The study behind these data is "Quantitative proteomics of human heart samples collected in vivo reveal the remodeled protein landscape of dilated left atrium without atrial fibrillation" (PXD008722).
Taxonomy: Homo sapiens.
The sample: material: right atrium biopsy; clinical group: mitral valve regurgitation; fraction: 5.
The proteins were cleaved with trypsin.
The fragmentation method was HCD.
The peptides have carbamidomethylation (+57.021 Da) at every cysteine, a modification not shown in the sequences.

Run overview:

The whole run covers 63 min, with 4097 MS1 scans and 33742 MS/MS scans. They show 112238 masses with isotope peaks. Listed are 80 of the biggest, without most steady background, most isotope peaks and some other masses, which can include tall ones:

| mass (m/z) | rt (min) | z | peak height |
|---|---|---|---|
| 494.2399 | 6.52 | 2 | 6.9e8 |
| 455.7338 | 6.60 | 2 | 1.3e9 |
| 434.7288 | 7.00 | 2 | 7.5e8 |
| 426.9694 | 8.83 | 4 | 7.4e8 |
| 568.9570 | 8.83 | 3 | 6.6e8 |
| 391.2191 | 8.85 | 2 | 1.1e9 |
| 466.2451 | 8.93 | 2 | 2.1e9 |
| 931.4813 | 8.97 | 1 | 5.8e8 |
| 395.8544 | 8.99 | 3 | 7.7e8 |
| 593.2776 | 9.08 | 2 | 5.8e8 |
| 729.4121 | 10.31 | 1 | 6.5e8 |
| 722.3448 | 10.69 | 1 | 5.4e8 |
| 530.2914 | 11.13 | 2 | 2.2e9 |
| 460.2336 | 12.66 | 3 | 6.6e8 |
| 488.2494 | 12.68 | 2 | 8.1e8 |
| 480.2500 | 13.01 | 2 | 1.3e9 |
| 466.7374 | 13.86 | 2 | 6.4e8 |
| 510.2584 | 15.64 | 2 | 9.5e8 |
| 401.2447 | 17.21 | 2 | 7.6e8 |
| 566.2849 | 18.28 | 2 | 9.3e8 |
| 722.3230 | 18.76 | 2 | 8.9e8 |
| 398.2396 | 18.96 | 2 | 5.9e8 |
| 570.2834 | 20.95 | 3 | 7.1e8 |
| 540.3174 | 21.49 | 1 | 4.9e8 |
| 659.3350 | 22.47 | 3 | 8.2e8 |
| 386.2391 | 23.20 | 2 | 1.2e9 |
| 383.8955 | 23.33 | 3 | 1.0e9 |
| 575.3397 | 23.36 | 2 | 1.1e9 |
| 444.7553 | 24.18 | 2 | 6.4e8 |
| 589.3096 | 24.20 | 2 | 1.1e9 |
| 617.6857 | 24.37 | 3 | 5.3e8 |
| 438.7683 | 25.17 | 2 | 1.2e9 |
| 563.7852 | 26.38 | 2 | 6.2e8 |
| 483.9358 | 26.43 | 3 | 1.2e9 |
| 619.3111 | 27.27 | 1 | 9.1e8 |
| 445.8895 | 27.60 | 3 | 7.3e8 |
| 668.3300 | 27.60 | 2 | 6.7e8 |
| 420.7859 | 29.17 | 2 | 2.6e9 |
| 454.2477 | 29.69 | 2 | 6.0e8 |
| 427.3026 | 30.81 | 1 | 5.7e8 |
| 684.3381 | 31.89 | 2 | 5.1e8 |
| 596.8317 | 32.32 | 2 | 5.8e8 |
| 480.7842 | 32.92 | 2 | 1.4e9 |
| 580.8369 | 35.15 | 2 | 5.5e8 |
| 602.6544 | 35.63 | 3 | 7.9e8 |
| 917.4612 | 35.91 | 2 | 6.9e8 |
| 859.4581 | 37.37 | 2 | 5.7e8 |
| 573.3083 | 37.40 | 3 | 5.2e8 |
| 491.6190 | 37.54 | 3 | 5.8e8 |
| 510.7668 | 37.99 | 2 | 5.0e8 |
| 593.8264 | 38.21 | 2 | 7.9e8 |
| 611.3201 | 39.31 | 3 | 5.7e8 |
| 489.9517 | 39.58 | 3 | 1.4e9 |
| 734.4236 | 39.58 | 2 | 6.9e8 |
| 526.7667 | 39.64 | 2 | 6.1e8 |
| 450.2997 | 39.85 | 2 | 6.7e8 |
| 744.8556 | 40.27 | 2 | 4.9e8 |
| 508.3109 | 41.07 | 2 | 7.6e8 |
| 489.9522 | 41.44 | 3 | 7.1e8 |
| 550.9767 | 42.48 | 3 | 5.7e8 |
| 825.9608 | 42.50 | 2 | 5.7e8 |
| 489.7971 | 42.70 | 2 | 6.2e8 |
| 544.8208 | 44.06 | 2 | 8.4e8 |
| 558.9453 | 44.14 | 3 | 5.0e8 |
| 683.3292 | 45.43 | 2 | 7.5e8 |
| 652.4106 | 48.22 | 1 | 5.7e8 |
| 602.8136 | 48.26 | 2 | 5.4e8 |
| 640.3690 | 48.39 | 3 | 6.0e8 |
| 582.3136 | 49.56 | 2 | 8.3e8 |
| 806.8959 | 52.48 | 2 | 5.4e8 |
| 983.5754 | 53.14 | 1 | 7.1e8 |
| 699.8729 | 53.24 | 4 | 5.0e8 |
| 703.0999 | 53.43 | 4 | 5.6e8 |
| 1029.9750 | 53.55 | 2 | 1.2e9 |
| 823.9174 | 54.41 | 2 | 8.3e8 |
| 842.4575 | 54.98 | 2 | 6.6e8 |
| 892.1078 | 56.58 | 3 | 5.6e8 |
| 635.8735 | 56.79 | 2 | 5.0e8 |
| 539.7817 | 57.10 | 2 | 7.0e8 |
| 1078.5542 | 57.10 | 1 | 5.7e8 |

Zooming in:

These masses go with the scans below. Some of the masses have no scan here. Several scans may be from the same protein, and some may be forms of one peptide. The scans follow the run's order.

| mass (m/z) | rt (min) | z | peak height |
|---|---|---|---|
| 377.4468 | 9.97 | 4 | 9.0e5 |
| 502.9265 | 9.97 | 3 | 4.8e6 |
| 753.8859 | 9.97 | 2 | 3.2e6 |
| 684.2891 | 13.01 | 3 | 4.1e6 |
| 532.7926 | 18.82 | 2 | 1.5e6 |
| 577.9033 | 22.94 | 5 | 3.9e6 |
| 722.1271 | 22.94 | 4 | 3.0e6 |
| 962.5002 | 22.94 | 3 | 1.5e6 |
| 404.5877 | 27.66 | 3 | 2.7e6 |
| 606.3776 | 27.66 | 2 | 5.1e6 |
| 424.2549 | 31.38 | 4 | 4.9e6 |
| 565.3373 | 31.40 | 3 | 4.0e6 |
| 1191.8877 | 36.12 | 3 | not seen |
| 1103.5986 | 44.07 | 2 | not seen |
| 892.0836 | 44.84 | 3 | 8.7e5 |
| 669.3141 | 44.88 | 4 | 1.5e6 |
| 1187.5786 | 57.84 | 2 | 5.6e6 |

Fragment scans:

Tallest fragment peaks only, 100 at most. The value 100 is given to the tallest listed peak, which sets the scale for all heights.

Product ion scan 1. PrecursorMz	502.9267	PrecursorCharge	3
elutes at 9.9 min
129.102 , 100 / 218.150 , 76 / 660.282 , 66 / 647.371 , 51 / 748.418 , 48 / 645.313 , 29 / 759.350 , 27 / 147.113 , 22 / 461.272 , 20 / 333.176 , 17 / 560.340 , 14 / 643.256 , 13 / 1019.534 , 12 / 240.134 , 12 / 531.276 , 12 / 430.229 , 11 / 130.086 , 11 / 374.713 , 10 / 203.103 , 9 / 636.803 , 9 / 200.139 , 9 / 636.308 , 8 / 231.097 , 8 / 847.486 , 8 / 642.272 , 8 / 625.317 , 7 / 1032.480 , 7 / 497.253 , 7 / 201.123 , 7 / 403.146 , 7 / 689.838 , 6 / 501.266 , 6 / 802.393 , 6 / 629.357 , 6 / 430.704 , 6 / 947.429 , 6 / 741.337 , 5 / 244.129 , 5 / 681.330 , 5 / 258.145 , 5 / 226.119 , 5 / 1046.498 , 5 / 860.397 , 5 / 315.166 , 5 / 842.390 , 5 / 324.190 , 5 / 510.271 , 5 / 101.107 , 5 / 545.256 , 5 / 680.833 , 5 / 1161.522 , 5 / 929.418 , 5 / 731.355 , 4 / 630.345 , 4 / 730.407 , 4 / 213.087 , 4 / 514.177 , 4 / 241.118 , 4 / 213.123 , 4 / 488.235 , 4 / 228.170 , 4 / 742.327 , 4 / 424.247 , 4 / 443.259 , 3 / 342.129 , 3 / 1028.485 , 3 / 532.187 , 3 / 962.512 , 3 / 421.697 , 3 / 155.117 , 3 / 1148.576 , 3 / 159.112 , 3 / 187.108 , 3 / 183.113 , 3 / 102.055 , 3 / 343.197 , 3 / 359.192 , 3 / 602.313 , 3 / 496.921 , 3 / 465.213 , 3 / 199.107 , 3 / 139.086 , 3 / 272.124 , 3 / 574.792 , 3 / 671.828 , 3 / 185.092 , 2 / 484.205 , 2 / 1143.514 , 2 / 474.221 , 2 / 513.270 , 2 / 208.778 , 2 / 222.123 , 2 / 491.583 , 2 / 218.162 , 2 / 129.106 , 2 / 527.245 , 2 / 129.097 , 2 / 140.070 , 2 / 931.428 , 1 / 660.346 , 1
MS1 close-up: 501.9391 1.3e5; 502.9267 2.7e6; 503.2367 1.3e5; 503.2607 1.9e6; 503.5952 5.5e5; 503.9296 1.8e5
Peak assignments: 147.11 y1, 218.15 y2, 333.18 y3, 461.27 y4, 560.34 y5, 647.37 y6, 324.19 y6(2+), 748.42 y7, 374.71 y7(2+), 847.49 y8, 424.25 y8(2+), 962.51 y9, 1019.53 y10, 510.27 y10(2+), 1148.58 y11, 574.79 y11(2+), 625.32 y12(2+), 689.84 y13(2+), 258.15 b2, 359.19 b3, 488.24 b4, 545.26 b5, 660.28 b6, 759.35 b7, 860.40 b8, 430.70 b8(2+), 947.43 b9, 474.22 b9(2+), 1046.50 b10, 645.31 b12(2+), 680.83 b13(2+), 129.10 y1-18, 130.09 y1-17, 200.14 y2-18, 201.12 y2-17, 315.17 y3-18, 443.26 y4-18, 629.36 y6-18, 630.35 y6-17, 730.41 y7-18, 501.27 y10-18(2+), 681.33 y13-17(2+), 240.13 b2-18, 241.12 b2-17, 527.25 b5-18, 642.27 b6-18, 643.26 b6-17, 741.34 b7-18, 742.33 b7-17, 842.39 b8-18, 421.70 b8-18(2+), 929.42 b9-18, 465.21 b9-18(2+), 1028.49 b10-18, 636.31 b12-18(2+), 636.80 b12-17(2+), 671.83 b13-18(2+), 101.11 a1, 731.36 a7, 496.92 precursor-18(3+), 497.25 precursor-17(3+), 159.11 internal-SV-28, 187.11 internal-SV, 203.10 internal-ET-28, 213.09 internal-ET-18, 228.17 internal-VK, 231.10 internal-ET, 244.13 internal-KD, 272.12 internal-GDV, 343.20 internal-VKD, 403.15 internal-TEGD, 430.23 internal-SVKD, 102.06 imm. E
Likeliest peptide: KETEGDVTSVKDAK, probability 99%
Source protein: T-complex protein 1 subunit theta (CCT8, P50990)

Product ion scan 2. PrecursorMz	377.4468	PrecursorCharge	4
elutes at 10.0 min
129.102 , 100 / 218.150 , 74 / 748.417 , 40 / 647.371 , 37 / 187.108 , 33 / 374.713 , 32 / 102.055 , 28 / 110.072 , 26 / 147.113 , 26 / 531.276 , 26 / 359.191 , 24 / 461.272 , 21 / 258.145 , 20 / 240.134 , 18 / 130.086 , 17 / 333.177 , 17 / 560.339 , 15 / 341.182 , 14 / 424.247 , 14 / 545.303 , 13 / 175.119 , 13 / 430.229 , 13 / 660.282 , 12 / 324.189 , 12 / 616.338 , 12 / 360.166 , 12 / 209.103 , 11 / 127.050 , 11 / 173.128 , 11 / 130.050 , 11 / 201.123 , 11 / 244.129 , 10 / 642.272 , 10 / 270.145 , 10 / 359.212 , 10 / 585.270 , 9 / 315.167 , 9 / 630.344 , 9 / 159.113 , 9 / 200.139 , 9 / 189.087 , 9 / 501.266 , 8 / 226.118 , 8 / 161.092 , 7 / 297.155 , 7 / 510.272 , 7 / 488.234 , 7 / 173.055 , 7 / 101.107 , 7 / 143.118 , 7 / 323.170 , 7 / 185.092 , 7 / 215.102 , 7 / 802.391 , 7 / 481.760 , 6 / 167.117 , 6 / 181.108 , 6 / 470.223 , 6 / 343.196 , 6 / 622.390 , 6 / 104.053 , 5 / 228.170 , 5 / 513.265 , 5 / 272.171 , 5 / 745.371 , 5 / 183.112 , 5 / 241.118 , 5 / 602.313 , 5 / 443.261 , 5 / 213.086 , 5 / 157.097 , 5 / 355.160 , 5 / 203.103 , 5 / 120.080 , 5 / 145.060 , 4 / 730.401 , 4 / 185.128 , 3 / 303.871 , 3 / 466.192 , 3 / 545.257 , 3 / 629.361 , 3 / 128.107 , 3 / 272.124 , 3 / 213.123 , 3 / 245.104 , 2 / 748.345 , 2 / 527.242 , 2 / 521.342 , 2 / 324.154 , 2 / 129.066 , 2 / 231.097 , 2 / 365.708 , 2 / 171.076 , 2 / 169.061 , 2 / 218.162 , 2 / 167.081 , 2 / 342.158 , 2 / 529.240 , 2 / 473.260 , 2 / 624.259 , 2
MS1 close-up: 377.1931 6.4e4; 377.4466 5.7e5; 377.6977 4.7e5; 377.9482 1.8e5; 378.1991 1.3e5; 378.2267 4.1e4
Same neutral mass as scan 1, in a different charge state and at about the same time. Shared peaks include scan 1's y4, y5, y6, y6(2+), y7, y7(2+), y8(2+) and y10(2+).
Peak assignments: 147.11 y1, 218.15 y2, 333.18 y3, 461.27 y4, 560.34 y5, 647.37 y6, 324.19 y6(2+), 748.42 y7, 374.71 y7(2+), 424.25 y8(2+), 481.76 y9(2+), 510.27 y10(2+), 258.15 b2, 359.19 b3, 488.23 b4, 545.26 b5, 660.28 b6, 129.10 y1-18, 130.09 y1-17, 200.14 y2-18, 201.12 y2-17, 315.17 y3-18, 443.26 y4-18, 629.36 y6-18, 630.34 y6-17, 365.71 y7-18(2+), 501.27 y10-18(2+), 240.13 b2-18, 241.12 b2-17, 341.18 b3-18, 470.22 b4-18, 527.24 b5-18, 642.27 b6-18, 101.11 a1, 145.06 internal-GD-28, 159.11 internal-SV-28, 161.09 internal-TS-28, 171.08 internal-TS-18, 173.06 internal-GD, 187.11 internal-SV, 189.09 internal-TS, 203.10 internal-ET-28, 213.09 internal-ET-18, 215.10 internal-DV, 228.17 internal-VK, 231.10 internal-ET, 244.13 internal-KD, 272.12 internal-GDV, 343.20 internal-VKD, 430.23 internal-SVKD, 102.06 imm. E
Likeliest peptide: KETEGDVTSVKDAK, probability 99%
Source protein: T-complex protein 1 subunit theta (CCT8, P50990)

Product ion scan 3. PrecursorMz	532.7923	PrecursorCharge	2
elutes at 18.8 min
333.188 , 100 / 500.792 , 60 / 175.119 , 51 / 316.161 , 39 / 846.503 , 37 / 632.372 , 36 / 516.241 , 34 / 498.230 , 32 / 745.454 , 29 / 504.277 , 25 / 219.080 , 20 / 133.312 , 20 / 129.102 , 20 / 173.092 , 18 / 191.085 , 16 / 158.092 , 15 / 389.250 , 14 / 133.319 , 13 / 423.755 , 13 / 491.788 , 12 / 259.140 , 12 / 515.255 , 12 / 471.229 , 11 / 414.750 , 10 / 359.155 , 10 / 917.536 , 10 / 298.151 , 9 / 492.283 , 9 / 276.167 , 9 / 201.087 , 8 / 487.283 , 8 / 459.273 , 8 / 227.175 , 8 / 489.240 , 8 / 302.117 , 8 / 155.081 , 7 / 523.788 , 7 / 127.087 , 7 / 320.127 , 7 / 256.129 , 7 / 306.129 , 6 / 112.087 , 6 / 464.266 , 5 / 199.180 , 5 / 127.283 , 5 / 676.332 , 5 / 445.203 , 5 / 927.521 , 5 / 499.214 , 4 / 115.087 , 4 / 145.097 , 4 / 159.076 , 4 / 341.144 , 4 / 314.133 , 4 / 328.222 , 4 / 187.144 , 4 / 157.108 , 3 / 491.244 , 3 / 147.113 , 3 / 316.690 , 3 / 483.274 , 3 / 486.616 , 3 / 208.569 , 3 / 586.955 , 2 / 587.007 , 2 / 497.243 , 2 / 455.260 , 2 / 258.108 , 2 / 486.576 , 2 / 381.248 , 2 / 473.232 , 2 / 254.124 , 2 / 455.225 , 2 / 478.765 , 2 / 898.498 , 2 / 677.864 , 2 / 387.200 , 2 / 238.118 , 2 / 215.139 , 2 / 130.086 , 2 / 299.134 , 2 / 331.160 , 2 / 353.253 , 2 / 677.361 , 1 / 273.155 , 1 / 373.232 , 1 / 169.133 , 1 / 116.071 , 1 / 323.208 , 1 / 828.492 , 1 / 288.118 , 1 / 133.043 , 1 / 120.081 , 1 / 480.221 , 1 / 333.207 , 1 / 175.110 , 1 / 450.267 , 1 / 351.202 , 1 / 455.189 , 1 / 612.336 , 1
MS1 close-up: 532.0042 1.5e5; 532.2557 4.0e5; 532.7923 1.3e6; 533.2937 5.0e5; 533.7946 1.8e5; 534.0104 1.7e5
Peak assignments: 175.12 y1, 276.17 y2, 389.25 y3, 504.28 y4, 632.37 y5, 316.69 y5(2+), 745.45 y6, 373.23 y6(2+), 846.50 y7, 423.76 y7(2+), 917.54 y8, 459.27 y8(2+), 219.08 b2, 320.13 b3, 676.33 b6, 157.11 y1-18, 158.09 y1-17, 259.14 y2-17, 828.49 y7-18, 414.75 y7-18(2+), 450.27 y8-18(2+), 155.08 b2-64, 256.13 b3-64, 302.12 b3-18, 612.34 b6-64, 191.09 a2, 500.79 precursor-64(2+), 523.79 precursor-18(2+), 112.09 imm. R-17
Likeliest peptide: M(ox)ATLKDITR, probability 99%
Source protein: ATP synthase F(1) complex subunit gamma, mitochondrial (ATP5F1C, P36542)

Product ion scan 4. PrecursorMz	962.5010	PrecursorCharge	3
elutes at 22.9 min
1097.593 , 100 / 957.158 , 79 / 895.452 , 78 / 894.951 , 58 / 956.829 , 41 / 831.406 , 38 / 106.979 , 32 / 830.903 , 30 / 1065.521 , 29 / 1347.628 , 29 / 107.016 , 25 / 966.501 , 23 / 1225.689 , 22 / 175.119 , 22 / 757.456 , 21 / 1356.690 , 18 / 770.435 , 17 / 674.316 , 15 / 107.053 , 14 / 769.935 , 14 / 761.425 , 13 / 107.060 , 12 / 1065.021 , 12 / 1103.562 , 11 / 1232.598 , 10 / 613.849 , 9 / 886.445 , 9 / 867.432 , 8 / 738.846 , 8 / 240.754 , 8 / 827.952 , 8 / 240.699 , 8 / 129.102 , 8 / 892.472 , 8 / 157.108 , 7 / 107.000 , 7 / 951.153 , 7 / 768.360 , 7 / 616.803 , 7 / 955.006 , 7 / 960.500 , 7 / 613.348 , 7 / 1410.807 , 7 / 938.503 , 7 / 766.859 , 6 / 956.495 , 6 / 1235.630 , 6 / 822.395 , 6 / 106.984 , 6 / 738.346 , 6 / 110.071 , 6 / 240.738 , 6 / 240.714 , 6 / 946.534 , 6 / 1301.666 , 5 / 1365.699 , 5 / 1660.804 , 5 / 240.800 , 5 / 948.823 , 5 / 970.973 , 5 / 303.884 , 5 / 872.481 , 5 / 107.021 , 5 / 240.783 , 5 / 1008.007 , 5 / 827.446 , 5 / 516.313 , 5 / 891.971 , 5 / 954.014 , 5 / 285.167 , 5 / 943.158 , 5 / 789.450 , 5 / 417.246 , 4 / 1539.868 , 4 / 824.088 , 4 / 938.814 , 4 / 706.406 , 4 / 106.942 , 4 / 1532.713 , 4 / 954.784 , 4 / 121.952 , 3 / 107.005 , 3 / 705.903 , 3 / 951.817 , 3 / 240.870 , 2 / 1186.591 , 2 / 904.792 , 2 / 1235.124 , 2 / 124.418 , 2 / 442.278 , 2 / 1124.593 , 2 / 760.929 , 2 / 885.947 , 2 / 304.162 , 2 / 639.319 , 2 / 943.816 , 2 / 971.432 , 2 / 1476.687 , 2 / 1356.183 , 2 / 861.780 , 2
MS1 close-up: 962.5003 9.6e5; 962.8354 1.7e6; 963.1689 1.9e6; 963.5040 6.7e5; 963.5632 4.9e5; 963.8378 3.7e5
Peak assignments: 175.12 y1, 304.16 y2, 417.25 y3, 516.31 y4, 757.46 y6, 872.48 y7, 1097.59 y9, 1225.69 y10, 613.35 y10(2+), 1410.81 y12, 705.90 y12(2+), 769.94 y13(2+), 827.45 y14(2+), 891.97 y15(2+), 960.50 y16(2+), 285.17 b2, 639.32 b5, 768.36 b6, 867.43 b7, 966.50 b8, 1103.56 b9, 1232.60 b10, 616.80 b10(2+), 1347.63 b11, 674.32 b11(2+), 738.35 b12(2+), 1532.71 b13, 766.86 b13(2+), 1660.80 b14, 830.90 b14(2+), 894.95 b15(2+), 1065.02 b18(2+), 1235.12 b21(2+), 1356.18 b23(2+), 157.11 y1-18, 760.93 y13-18(2+), 761.43 y13-17(2+), 1356.69 y23-17(2+), 822.40 b14-17(2+), 885.95 b15-18(2+), 886.45 b15-17(2+), 938.50 a8, 956.50 precursor-18(3+), 956.83 precursor-17(3+), 442.28 internal-QGKK, 110.07 imm. H, 613.85 y10(2+) iso1, 706.41 y12(2+) iso1, 738.85 b12(2+) iso1, 770.44 y13(2+) iso1, 827.95 y14(2+) iso1, 831.41 b14(2+) iso1, 892.47 y15(2+) iso1, 895.45 b15(2+) iso1, 957.16 precursor-17(3+) iso1, 1065.52 b18(2+) iso1, 1235.63 b21(2+) iso1
Likeliest peptide: RQPQEEVVHEDQGKKPQDQLVIER, probability 99%
Source protein: LIM domain only protein 7 (LMO7, Q8WWI1)

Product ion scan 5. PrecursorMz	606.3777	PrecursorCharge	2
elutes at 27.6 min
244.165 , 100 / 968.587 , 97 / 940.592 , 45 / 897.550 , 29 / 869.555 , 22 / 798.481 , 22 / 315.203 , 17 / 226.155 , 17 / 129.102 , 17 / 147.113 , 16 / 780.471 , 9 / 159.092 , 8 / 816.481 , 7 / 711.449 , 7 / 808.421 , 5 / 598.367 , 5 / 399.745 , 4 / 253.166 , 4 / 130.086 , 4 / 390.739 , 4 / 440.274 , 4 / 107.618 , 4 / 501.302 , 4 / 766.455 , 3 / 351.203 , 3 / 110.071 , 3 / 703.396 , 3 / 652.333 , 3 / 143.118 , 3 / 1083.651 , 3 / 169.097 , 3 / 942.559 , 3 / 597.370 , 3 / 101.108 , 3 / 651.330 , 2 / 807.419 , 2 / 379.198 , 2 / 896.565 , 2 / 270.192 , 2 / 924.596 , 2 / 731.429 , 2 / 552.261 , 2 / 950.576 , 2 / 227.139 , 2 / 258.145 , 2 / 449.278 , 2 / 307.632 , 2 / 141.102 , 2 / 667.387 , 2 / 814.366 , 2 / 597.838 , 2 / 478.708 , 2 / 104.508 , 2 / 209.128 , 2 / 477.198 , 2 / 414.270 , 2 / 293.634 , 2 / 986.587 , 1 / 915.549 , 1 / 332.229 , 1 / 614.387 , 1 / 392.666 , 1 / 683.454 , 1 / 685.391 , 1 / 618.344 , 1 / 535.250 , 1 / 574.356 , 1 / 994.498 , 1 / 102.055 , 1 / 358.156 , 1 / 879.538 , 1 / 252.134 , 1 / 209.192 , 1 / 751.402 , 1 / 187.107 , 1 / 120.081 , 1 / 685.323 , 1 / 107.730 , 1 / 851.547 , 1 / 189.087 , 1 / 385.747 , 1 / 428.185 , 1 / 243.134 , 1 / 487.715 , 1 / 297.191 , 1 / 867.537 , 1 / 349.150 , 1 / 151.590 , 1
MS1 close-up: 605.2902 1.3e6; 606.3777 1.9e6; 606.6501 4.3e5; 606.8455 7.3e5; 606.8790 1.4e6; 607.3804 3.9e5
Peak assignments: 147.11 y1, 244.17 y2, 315.20 y3, 414.27 y4, 501.30 y5, 614.39 y6, 942.56 y9, 270.19 b2, 598.37 b5, 711.45 b6, 798.48 b7, 399.75 b7(2+), 897.55 b8, 449.28 b8(2+), 968.59 b9, 129.10 y1-18, 130.09 y1-17, 226.16 y2-18, 227.14 y2-17, 297.19 y3-18, 253.17 b2-17, 780.47 b7-18, 390.74 b7-18(2+), 879.54 b8-18, 440.27 b8-18(2+), 950.58 b9-18, 683.45 a6, 869.56 a8, 940.59 a9, 597.37 precursor-18(2+), 141.10 internal-AP-28, 169.10 internal-AP, 187.11 internal-SV, 258.15 internal-SVA, 101.11 imm. K
Likeliest peptide: LRQSLLSVAPK, probability 99%
Source protein: 4-aminobutyrate aminotransferase, mitochondrial (ABAT, P80404)

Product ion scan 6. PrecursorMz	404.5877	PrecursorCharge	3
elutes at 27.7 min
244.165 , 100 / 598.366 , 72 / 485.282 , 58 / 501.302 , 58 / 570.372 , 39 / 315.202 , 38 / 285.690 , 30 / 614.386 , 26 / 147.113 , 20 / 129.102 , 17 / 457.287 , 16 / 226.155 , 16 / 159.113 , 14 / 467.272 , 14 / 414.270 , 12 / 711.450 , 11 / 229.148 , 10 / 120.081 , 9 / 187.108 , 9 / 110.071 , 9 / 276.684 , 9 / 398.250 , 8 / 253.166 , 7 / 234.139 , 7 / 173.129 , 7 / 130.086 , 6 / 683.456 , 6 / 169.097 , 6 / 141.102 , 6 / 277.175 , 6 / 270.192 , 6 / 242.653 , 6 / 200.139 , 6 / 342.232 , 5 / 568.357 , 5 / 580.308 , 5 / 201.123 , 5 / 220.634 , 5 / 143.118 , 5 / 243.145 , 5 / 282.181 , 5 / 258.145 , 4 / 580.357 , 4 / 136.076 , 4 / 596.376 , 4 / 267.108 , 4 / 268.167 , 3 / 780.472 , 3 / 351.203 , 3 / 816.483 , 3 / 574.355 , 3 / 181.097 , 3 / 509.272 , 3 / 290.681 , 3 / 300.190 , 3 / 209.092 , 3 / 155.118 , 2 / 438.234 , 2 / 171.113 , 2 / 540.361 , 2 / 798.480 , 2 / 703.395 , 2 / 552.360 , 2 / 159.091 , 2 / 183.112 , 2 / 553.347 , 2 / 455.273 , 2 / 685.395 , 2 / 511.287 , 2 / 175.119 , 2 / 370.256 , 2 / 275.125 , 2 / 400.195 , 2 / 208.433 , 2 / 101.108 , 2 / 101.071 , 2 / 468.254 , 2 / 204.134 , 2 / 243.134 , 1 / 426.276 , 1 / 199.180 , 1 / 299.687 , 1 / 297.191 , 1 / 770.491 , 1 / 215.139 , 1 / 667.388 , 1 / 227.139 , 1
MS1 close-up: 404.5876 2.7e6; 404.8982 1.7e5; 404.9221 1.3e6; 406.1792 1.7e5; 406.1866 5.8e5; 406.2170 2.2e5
The same neutral mass as scan 5, in a different charge state and at about the same time. Shared peaks include that scan's b6, b7, y1, y2, y3, y4, y5 and y6.
Peak assignments: 147.11 y1, 244.17 y2, 315.20 y3, 414.27 y4, 501.30 y5, 614.39 y6, 270.19 b2, 398.25 b3, 485.28 b4, 243.15 b4(2+), 598.37 b5, 299.69 b5(2+), 711.45 b6, 798.48 b7, 129.10 y1-18, 130.09 y1-17, 226.16 y2-18, 227.14 y2-17, 297.19 y3-18, 596.38 y6-18, 253.17 b2-17, 467.27 b4-18, 468.25 b4-17, 234.14 b4-18(2+), 580.36 b5-18, 290.68 b5-18(2+), 780.47 b7-18, 370.26 a3, 457.29 a4, 570.37 a5, 683.46 a6, 770.49 a7, 141.10 internal-AP-28, 143.12 internal-VA-28, 159.11 internal-SV-28, 169.10 internal-AP, 171.11 internal-VA, 173.13 internal-SL-28, 183.11 internal-SL-18, 187.11 internal-SV, 201.12 internal-SL, 258.15 internal-SVA, 268.17 internal-VAP, 282.18 internal-LSV-18, 300.19 internal-LSV, 101.07 imm. Q, 101.11 imm. K
Likeliest peptide: LRQSLLSVAPK, probability 99%
Source protein: 4-aminobutyrate aminotransferase, mitochondrial (ABAT, P80404)

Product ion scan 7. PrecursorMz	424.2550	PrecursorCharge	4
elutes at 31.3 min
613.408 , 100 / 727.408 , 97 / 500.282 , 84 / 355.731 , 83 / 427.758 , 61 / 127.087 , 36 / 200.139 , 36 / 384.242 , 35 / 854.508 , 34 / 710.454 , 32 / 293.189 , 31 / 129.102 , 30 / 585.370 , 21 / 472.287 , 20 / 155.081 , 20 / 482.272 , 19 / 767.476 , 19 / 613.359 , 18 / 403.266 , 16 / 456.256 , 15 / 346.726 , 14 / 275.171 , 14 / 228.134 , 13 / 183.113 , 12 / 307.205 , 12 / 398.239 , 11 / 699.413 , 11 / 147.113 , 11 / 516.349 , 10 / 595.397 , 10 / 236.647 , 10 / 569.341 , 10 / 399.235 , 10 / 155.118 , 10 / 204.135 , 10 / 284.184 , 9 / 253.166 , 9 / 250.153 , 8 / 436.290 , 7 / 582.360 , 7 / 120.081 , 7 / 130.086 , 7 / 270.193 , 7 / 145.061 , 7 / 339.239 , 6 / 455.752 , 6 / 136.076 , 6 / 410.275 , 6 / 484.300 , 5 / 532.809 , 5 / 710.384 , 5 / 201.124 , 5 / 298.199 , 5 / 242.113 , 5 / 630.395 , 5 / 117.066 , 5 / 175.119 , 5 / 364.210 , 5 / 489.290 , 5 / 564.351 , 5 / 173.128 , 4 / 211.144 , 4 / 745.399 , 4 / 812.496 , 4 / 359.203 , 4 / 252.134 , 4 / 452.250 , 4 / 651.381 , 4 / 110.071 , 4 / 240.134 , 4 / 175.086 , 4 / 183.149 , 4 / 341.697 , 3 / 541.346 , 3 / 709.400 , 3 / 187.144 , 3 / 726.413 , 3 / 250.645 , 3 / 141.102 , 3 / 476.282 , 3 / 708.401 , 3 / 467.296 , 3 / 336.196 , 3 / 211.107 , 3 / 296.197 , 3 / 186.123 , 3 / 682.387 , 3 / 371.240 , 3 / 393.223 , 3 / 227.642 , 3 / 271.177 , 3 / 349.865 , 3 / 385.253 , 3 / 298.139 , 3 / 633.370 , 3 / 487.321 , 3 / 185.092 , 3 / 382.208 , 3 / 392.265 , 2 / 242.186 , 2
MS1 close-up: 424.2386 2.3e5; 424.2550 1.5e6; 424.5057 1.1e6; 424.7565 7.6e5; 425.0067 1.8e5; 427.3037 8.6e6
Peak assignments: 147.11 y1, 204.14 y2, 275.17 y3, 403.27 y4, 516.35 y5, 613.41 y6, 307.21 y6(2+), 710.45 y7, 355.73 y7(2+), 767.48 y8, 384.24 y8(2+), 854.51 y9, 427.76 y9(2+), 484.30 y10(2+), 270.19 b2, 399.24 b3, 500.28 b4, 250.65 b4(2+), 727.41 b6, 364.21 b6(2+), 129.10 y1-18, 130.09 y1-17, 186.12 y2-18, 385.25 y4-18, 532.81 y11-17(2+), 253.17 b2-17, 127.09 b2-17(2+), 382.21 b3-17, 482.27 b4-18, 709.40 b6-18, 710.38 b6-17, 455.75 b8-17(2+), 371.24 a3, 472.29 a4, 699.41 a6, 117.07 internal-SG-28, 145.06 internal-SG, 155.08 internal-GP, 173.13 internal-IS-28, 183.11 internal-IS-18, 183.15 internal-PL-28, 200.14 internal-KA, 201.12 internal-IS, 211.14 internal-PL, 228.13 internal-LN, 242.11 internal-SGP, 242.19 internal-LK, 252.13 internal-GPP, 339.24 internal-PLK, 410.28 internal-PLKA, 436.29 internal-PPLK, 467.30 internal-PLKAG, 564.35 internal-PPLKAG
Likeliest peptide: LRETLNISGPPLKAGK, probability 99%
Source protein: Cytosol aminopeptidase (LAP3, P28838)

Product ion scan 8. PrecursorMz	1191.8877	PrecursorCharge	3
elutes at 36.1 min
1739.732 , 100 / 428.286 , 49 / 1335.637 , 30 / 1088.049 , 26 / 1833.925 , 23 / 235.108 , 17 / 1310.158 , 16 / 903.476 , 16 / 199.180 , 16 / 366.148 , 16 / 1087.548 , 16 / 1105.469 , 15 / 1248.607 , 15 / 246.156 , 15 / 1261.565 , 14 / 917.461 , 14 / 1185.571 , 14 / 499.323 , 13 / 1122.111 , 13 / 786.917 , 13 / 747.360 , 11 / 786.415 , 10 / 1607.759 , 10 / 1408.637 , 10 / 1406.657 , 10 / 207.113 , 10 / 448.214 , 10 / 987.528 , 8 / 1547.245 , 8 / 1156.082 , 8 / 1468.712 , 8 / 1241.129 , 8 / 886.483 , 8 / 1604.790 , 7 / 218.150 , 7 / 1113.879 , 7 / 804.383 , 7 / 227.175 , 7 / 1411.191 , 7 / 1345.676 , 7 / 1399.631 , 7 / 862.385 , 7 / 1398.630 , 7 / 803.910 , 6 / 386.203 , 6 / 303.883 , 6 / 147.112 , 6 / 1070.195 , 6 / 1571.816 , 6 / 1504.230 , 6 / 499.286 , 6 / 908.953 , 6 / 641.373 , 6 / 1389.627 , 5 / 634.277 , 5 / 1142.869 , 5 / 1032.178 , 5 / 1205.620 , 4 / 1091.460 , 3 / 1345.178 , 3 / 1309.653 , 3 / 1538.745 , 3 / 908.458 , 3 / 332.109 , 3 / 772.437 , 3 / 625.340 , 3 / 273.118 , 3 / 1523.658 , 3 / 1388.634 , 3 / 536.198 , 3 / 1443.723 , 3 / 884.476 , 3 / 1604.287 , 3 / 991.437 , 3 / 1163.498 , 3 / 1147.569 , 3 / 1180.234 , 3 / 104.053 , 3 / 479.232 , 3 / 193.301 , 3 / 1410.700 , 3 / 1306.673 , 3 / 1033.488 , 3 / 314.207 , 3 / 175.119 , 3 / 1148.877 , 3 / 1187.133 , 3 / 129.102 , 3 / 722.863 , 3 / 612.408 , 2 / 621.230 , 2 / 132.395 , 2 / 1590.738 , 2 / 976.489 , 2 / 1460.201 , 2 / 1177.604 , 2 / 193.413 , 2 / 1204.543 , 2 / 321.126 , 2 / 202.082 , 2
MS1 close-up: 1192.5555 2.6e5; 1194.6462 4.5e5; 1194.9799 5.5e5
Peak assignments: nothing assigned
Likeliest peptide: no peptide assigned

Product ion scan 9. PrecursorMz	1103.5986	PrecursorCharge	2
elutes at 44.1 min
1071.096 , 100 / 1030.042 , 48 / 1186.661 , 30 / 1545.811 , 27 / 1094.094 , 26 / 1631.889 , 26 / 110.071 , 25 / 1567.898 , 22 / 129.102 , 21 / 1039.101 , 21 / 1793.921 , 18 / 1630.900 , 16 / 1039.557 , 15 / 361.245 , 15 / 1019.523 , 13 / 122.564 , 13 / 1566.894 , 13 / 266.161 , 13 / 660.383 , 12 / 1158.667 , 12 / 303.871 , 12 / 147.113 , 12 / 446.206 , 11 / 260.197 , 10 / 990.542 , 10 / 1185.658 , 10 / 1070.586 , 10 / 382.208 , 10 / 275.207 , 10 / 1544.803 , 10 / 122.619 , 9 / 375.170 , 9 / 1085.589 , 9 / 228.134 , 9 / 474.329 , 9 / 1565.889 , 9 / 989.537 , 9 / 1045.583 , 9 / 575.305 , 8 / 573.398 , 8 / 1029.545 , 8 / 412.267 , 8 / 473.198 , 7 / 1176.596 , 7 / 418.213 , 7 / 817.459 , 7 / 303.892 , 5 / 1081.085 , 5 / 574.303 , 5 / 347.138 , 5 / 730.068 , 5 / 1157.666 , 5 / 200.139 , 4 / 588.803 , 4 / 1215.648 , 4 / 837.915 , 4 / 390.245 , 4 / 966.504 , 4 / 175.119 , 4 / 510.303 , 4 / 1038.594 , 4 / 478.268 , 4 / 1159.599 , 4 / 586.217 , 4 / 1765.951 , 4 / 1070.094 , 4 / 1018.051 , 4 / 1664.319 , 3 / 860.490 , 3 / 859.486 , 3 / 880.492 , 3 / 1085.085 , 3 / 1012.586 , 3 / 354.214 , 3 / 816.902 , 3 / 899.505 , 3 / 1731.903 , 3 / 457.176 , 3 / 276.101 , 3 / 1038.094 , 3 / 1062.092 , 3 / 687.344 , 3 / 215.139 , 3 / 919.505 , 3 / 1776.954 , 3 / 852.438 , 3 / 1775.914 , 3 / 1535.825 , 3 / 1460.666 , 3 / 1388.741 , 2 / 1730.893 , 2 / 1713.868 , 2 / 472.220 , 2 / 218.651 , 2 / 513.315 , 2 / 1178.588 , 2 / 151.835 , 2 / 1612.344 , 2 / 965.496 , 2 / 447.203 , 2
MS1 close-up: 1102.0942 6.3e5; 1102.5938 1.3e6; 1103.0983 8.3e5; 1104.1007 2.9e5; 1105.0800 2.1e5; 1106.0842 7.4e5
Peak assignments: 147.11 y1, 275.21 y2, 412.27 y3, 513.32 y4, 660.38 y5, 1019.52 y8, 1215.65 y10, 1730.89 y15, 817.46 b7, 989.54 b9, 1185.66 b11, 1544.80 b14, 965.50 b17(2+), 1029.55 b18(2+), 129.10 y1-18, 1713.87 y15-17, 687.34 b6-17, 1775.91 b16-17, 1157.67 a11, 1094.09 precursor-17(2+), 110.07 imm. H, 990.54 b9 iso1, 1030.04 b18(2+) iso1, 1158.67 a11 iso1, 1186.66 b11 iso1, 1545.81 b14 iso1, 1731.90 y15 iso1
Likeliest peptide: VAFRETITAPVPFDFTHKK at M+2, probability 99%
Source protein: Elongation factor G, mitochondrial (GFM1, Q96RP9)

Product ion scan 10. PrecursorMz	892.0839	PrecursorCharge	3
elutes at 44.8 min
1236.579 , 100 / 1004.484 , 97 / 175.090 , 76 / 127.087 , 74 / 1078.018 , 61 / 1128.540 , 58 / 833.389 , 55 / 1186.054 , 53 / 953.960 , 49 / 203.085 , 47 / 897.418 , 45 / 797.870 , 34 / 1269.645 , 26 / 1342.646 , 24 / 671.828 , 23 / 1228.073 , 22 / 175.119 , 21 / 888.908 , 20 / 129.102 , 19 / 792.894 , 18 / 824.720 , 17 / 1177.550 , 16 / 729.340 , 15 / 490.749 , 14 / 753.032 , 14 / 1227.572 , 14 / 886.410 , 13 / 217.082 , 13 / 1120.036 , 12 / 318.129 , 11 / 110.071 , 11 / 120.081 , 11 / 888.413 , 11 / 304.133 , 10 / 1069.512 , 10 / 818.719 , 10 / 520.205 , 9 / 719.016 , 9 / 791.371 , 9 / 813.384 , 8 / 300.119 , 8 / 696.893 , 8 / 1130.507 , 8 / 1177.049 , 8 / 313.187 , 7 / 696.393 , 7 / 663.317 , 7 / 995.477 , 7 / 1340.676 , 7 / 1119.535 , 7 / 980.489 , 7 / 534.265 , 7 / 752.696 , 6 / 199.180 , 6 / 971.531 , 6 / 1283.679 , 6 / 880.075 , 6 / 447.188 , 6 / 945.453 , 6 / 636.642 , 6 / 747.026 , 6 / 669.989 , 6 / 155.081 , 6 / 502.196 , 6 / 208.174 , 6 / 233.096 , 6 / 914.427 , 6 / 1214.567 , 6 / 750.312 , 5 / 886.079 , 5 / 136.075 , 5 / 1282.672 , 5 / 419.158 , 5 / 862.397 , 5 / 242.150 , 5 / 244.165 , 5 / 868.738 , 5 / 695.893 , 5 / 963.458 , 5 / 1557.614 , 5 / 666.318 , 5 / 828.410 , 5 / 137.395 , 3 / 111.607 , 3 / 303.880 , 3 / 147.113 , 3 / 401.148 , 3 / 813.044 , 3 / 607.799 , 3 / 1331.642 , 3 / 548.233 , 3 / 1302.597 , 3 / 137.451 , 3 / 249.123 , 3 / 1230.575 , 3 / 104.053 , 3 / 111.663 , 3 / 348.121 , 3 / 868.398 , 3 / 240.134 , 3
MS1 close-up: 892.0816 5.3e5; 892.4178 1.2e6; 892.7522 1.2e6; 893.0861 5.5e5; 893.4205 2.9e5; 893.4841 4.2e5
Peak assignments: 175.12 y1, 980.49 y9, 490.75 y9(2+), 534.27 y10(2+), 607.80 y11(2+), 1342.65 y12, 671.83 y12(2+), 729.34 y13(2+), 797.87 y14(2+), 833.39 y15(2+), 897.42 y16(2+), 953.96 y17(2+), 1004.48 y18(2+), 1078.02 y19(2+), 1128.54 y20(2+), 1186.05 y21(2+), 1236.58 y22(2+), 824.72 y22(3+), 868.40 y23(3+), 203.09 b2, 304.13 b3, 419.16 b4, 520.21 b5, 963.46 y9-17, 663.32 y12-17(2+), 888.41 y16-18(2+), 888.91 y16-17(2+), 945.45 y17-17(2+), 995.48 y18-18(2+), 1069.51 y19-17(2+), 1119.54 y20-18(2+), 1120.04 y20-17(2+), 1177.05 y21-18(2+), 1177.55 y21-17(2+), 1227.57 y22-18(2+), 1228.07 y22-17(2+), 401.15 b4-18, 502.20 b5-18, 750.31 b7-18, 175.09 a2, 886.08 precursor-18(3+), 886.41 precursor-17(3+), 217.08 internal-TD, 233.10 internal-MT, 242.15 internal-LQ, 249.12 internal-TF, 300.12 internal-TDT-18, 313.19 internal-LQA, 318.13 internal-TDT, 348.12 internal-MTD, 104.05 imm. M, 110.07 imm. H, 120.08 imm. F, 868.74 y23(3+) iso1
Likeliest peptide: AMTDTFTLQAHDQFSPFSSSSGRR, probability 99%
Source protein: Methylcrotonoyl-CoA carboxylase subunit alpha, mitochondrial (MCCC1, Q96RQ3)

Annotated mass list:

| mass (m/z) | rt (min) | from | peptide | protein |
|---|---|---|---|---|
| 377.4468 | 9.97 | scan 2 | KETEGDVTSVKDAK | CCT8 |
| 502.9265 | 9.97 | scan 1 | KETEGDVTSVKDAK | CCT8 |
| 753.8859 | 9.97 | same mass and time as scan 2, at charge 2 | KETEGDVTSVKDAK | CCT8 |
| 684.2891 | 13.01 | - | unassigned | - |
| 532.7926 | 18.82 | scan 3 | M(ox)ATLKDITR | ATP5F1C |
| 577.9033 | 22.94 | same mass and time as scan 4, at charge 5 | RQPQEEVVHEDQGKKPQDQLVIER | LMO7 |
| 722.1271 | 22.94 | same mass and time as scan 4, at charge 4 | RQPQEEVVHEDQGKKPQDQLVIER | LMO7 |
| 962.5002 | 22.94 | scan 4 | RQPQEEVVHEDQGKKPQDQLVIER | LMO7 |
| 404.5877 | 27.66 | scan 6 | LRQSLLSVAPK | ABAT |
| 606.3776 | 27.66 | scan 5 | LRQSLLSVAPK | ABAT |
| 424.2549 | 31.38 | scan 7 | LRETLNISGPPLKAGK | LAP3 |
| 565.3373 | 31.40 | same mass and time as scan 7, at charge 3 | LRETLNISGPPLKAGK | LAP3 |
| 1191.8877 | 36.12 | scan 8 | unassigned | - |
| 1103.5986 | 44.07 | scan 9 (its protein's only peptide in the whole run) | VAFRETITAPVPFDFTHKK at M+2 | GFM1 (rests on one peptide) |
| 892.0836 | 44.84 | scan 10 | AMTDTFTLQAHDQFSPFSSSSGRR | MCCC1 |
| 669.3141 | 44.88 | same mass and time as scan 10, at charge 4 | AMTDTFTLQAHDQFSPFSSSSGRR | MCCC1 |
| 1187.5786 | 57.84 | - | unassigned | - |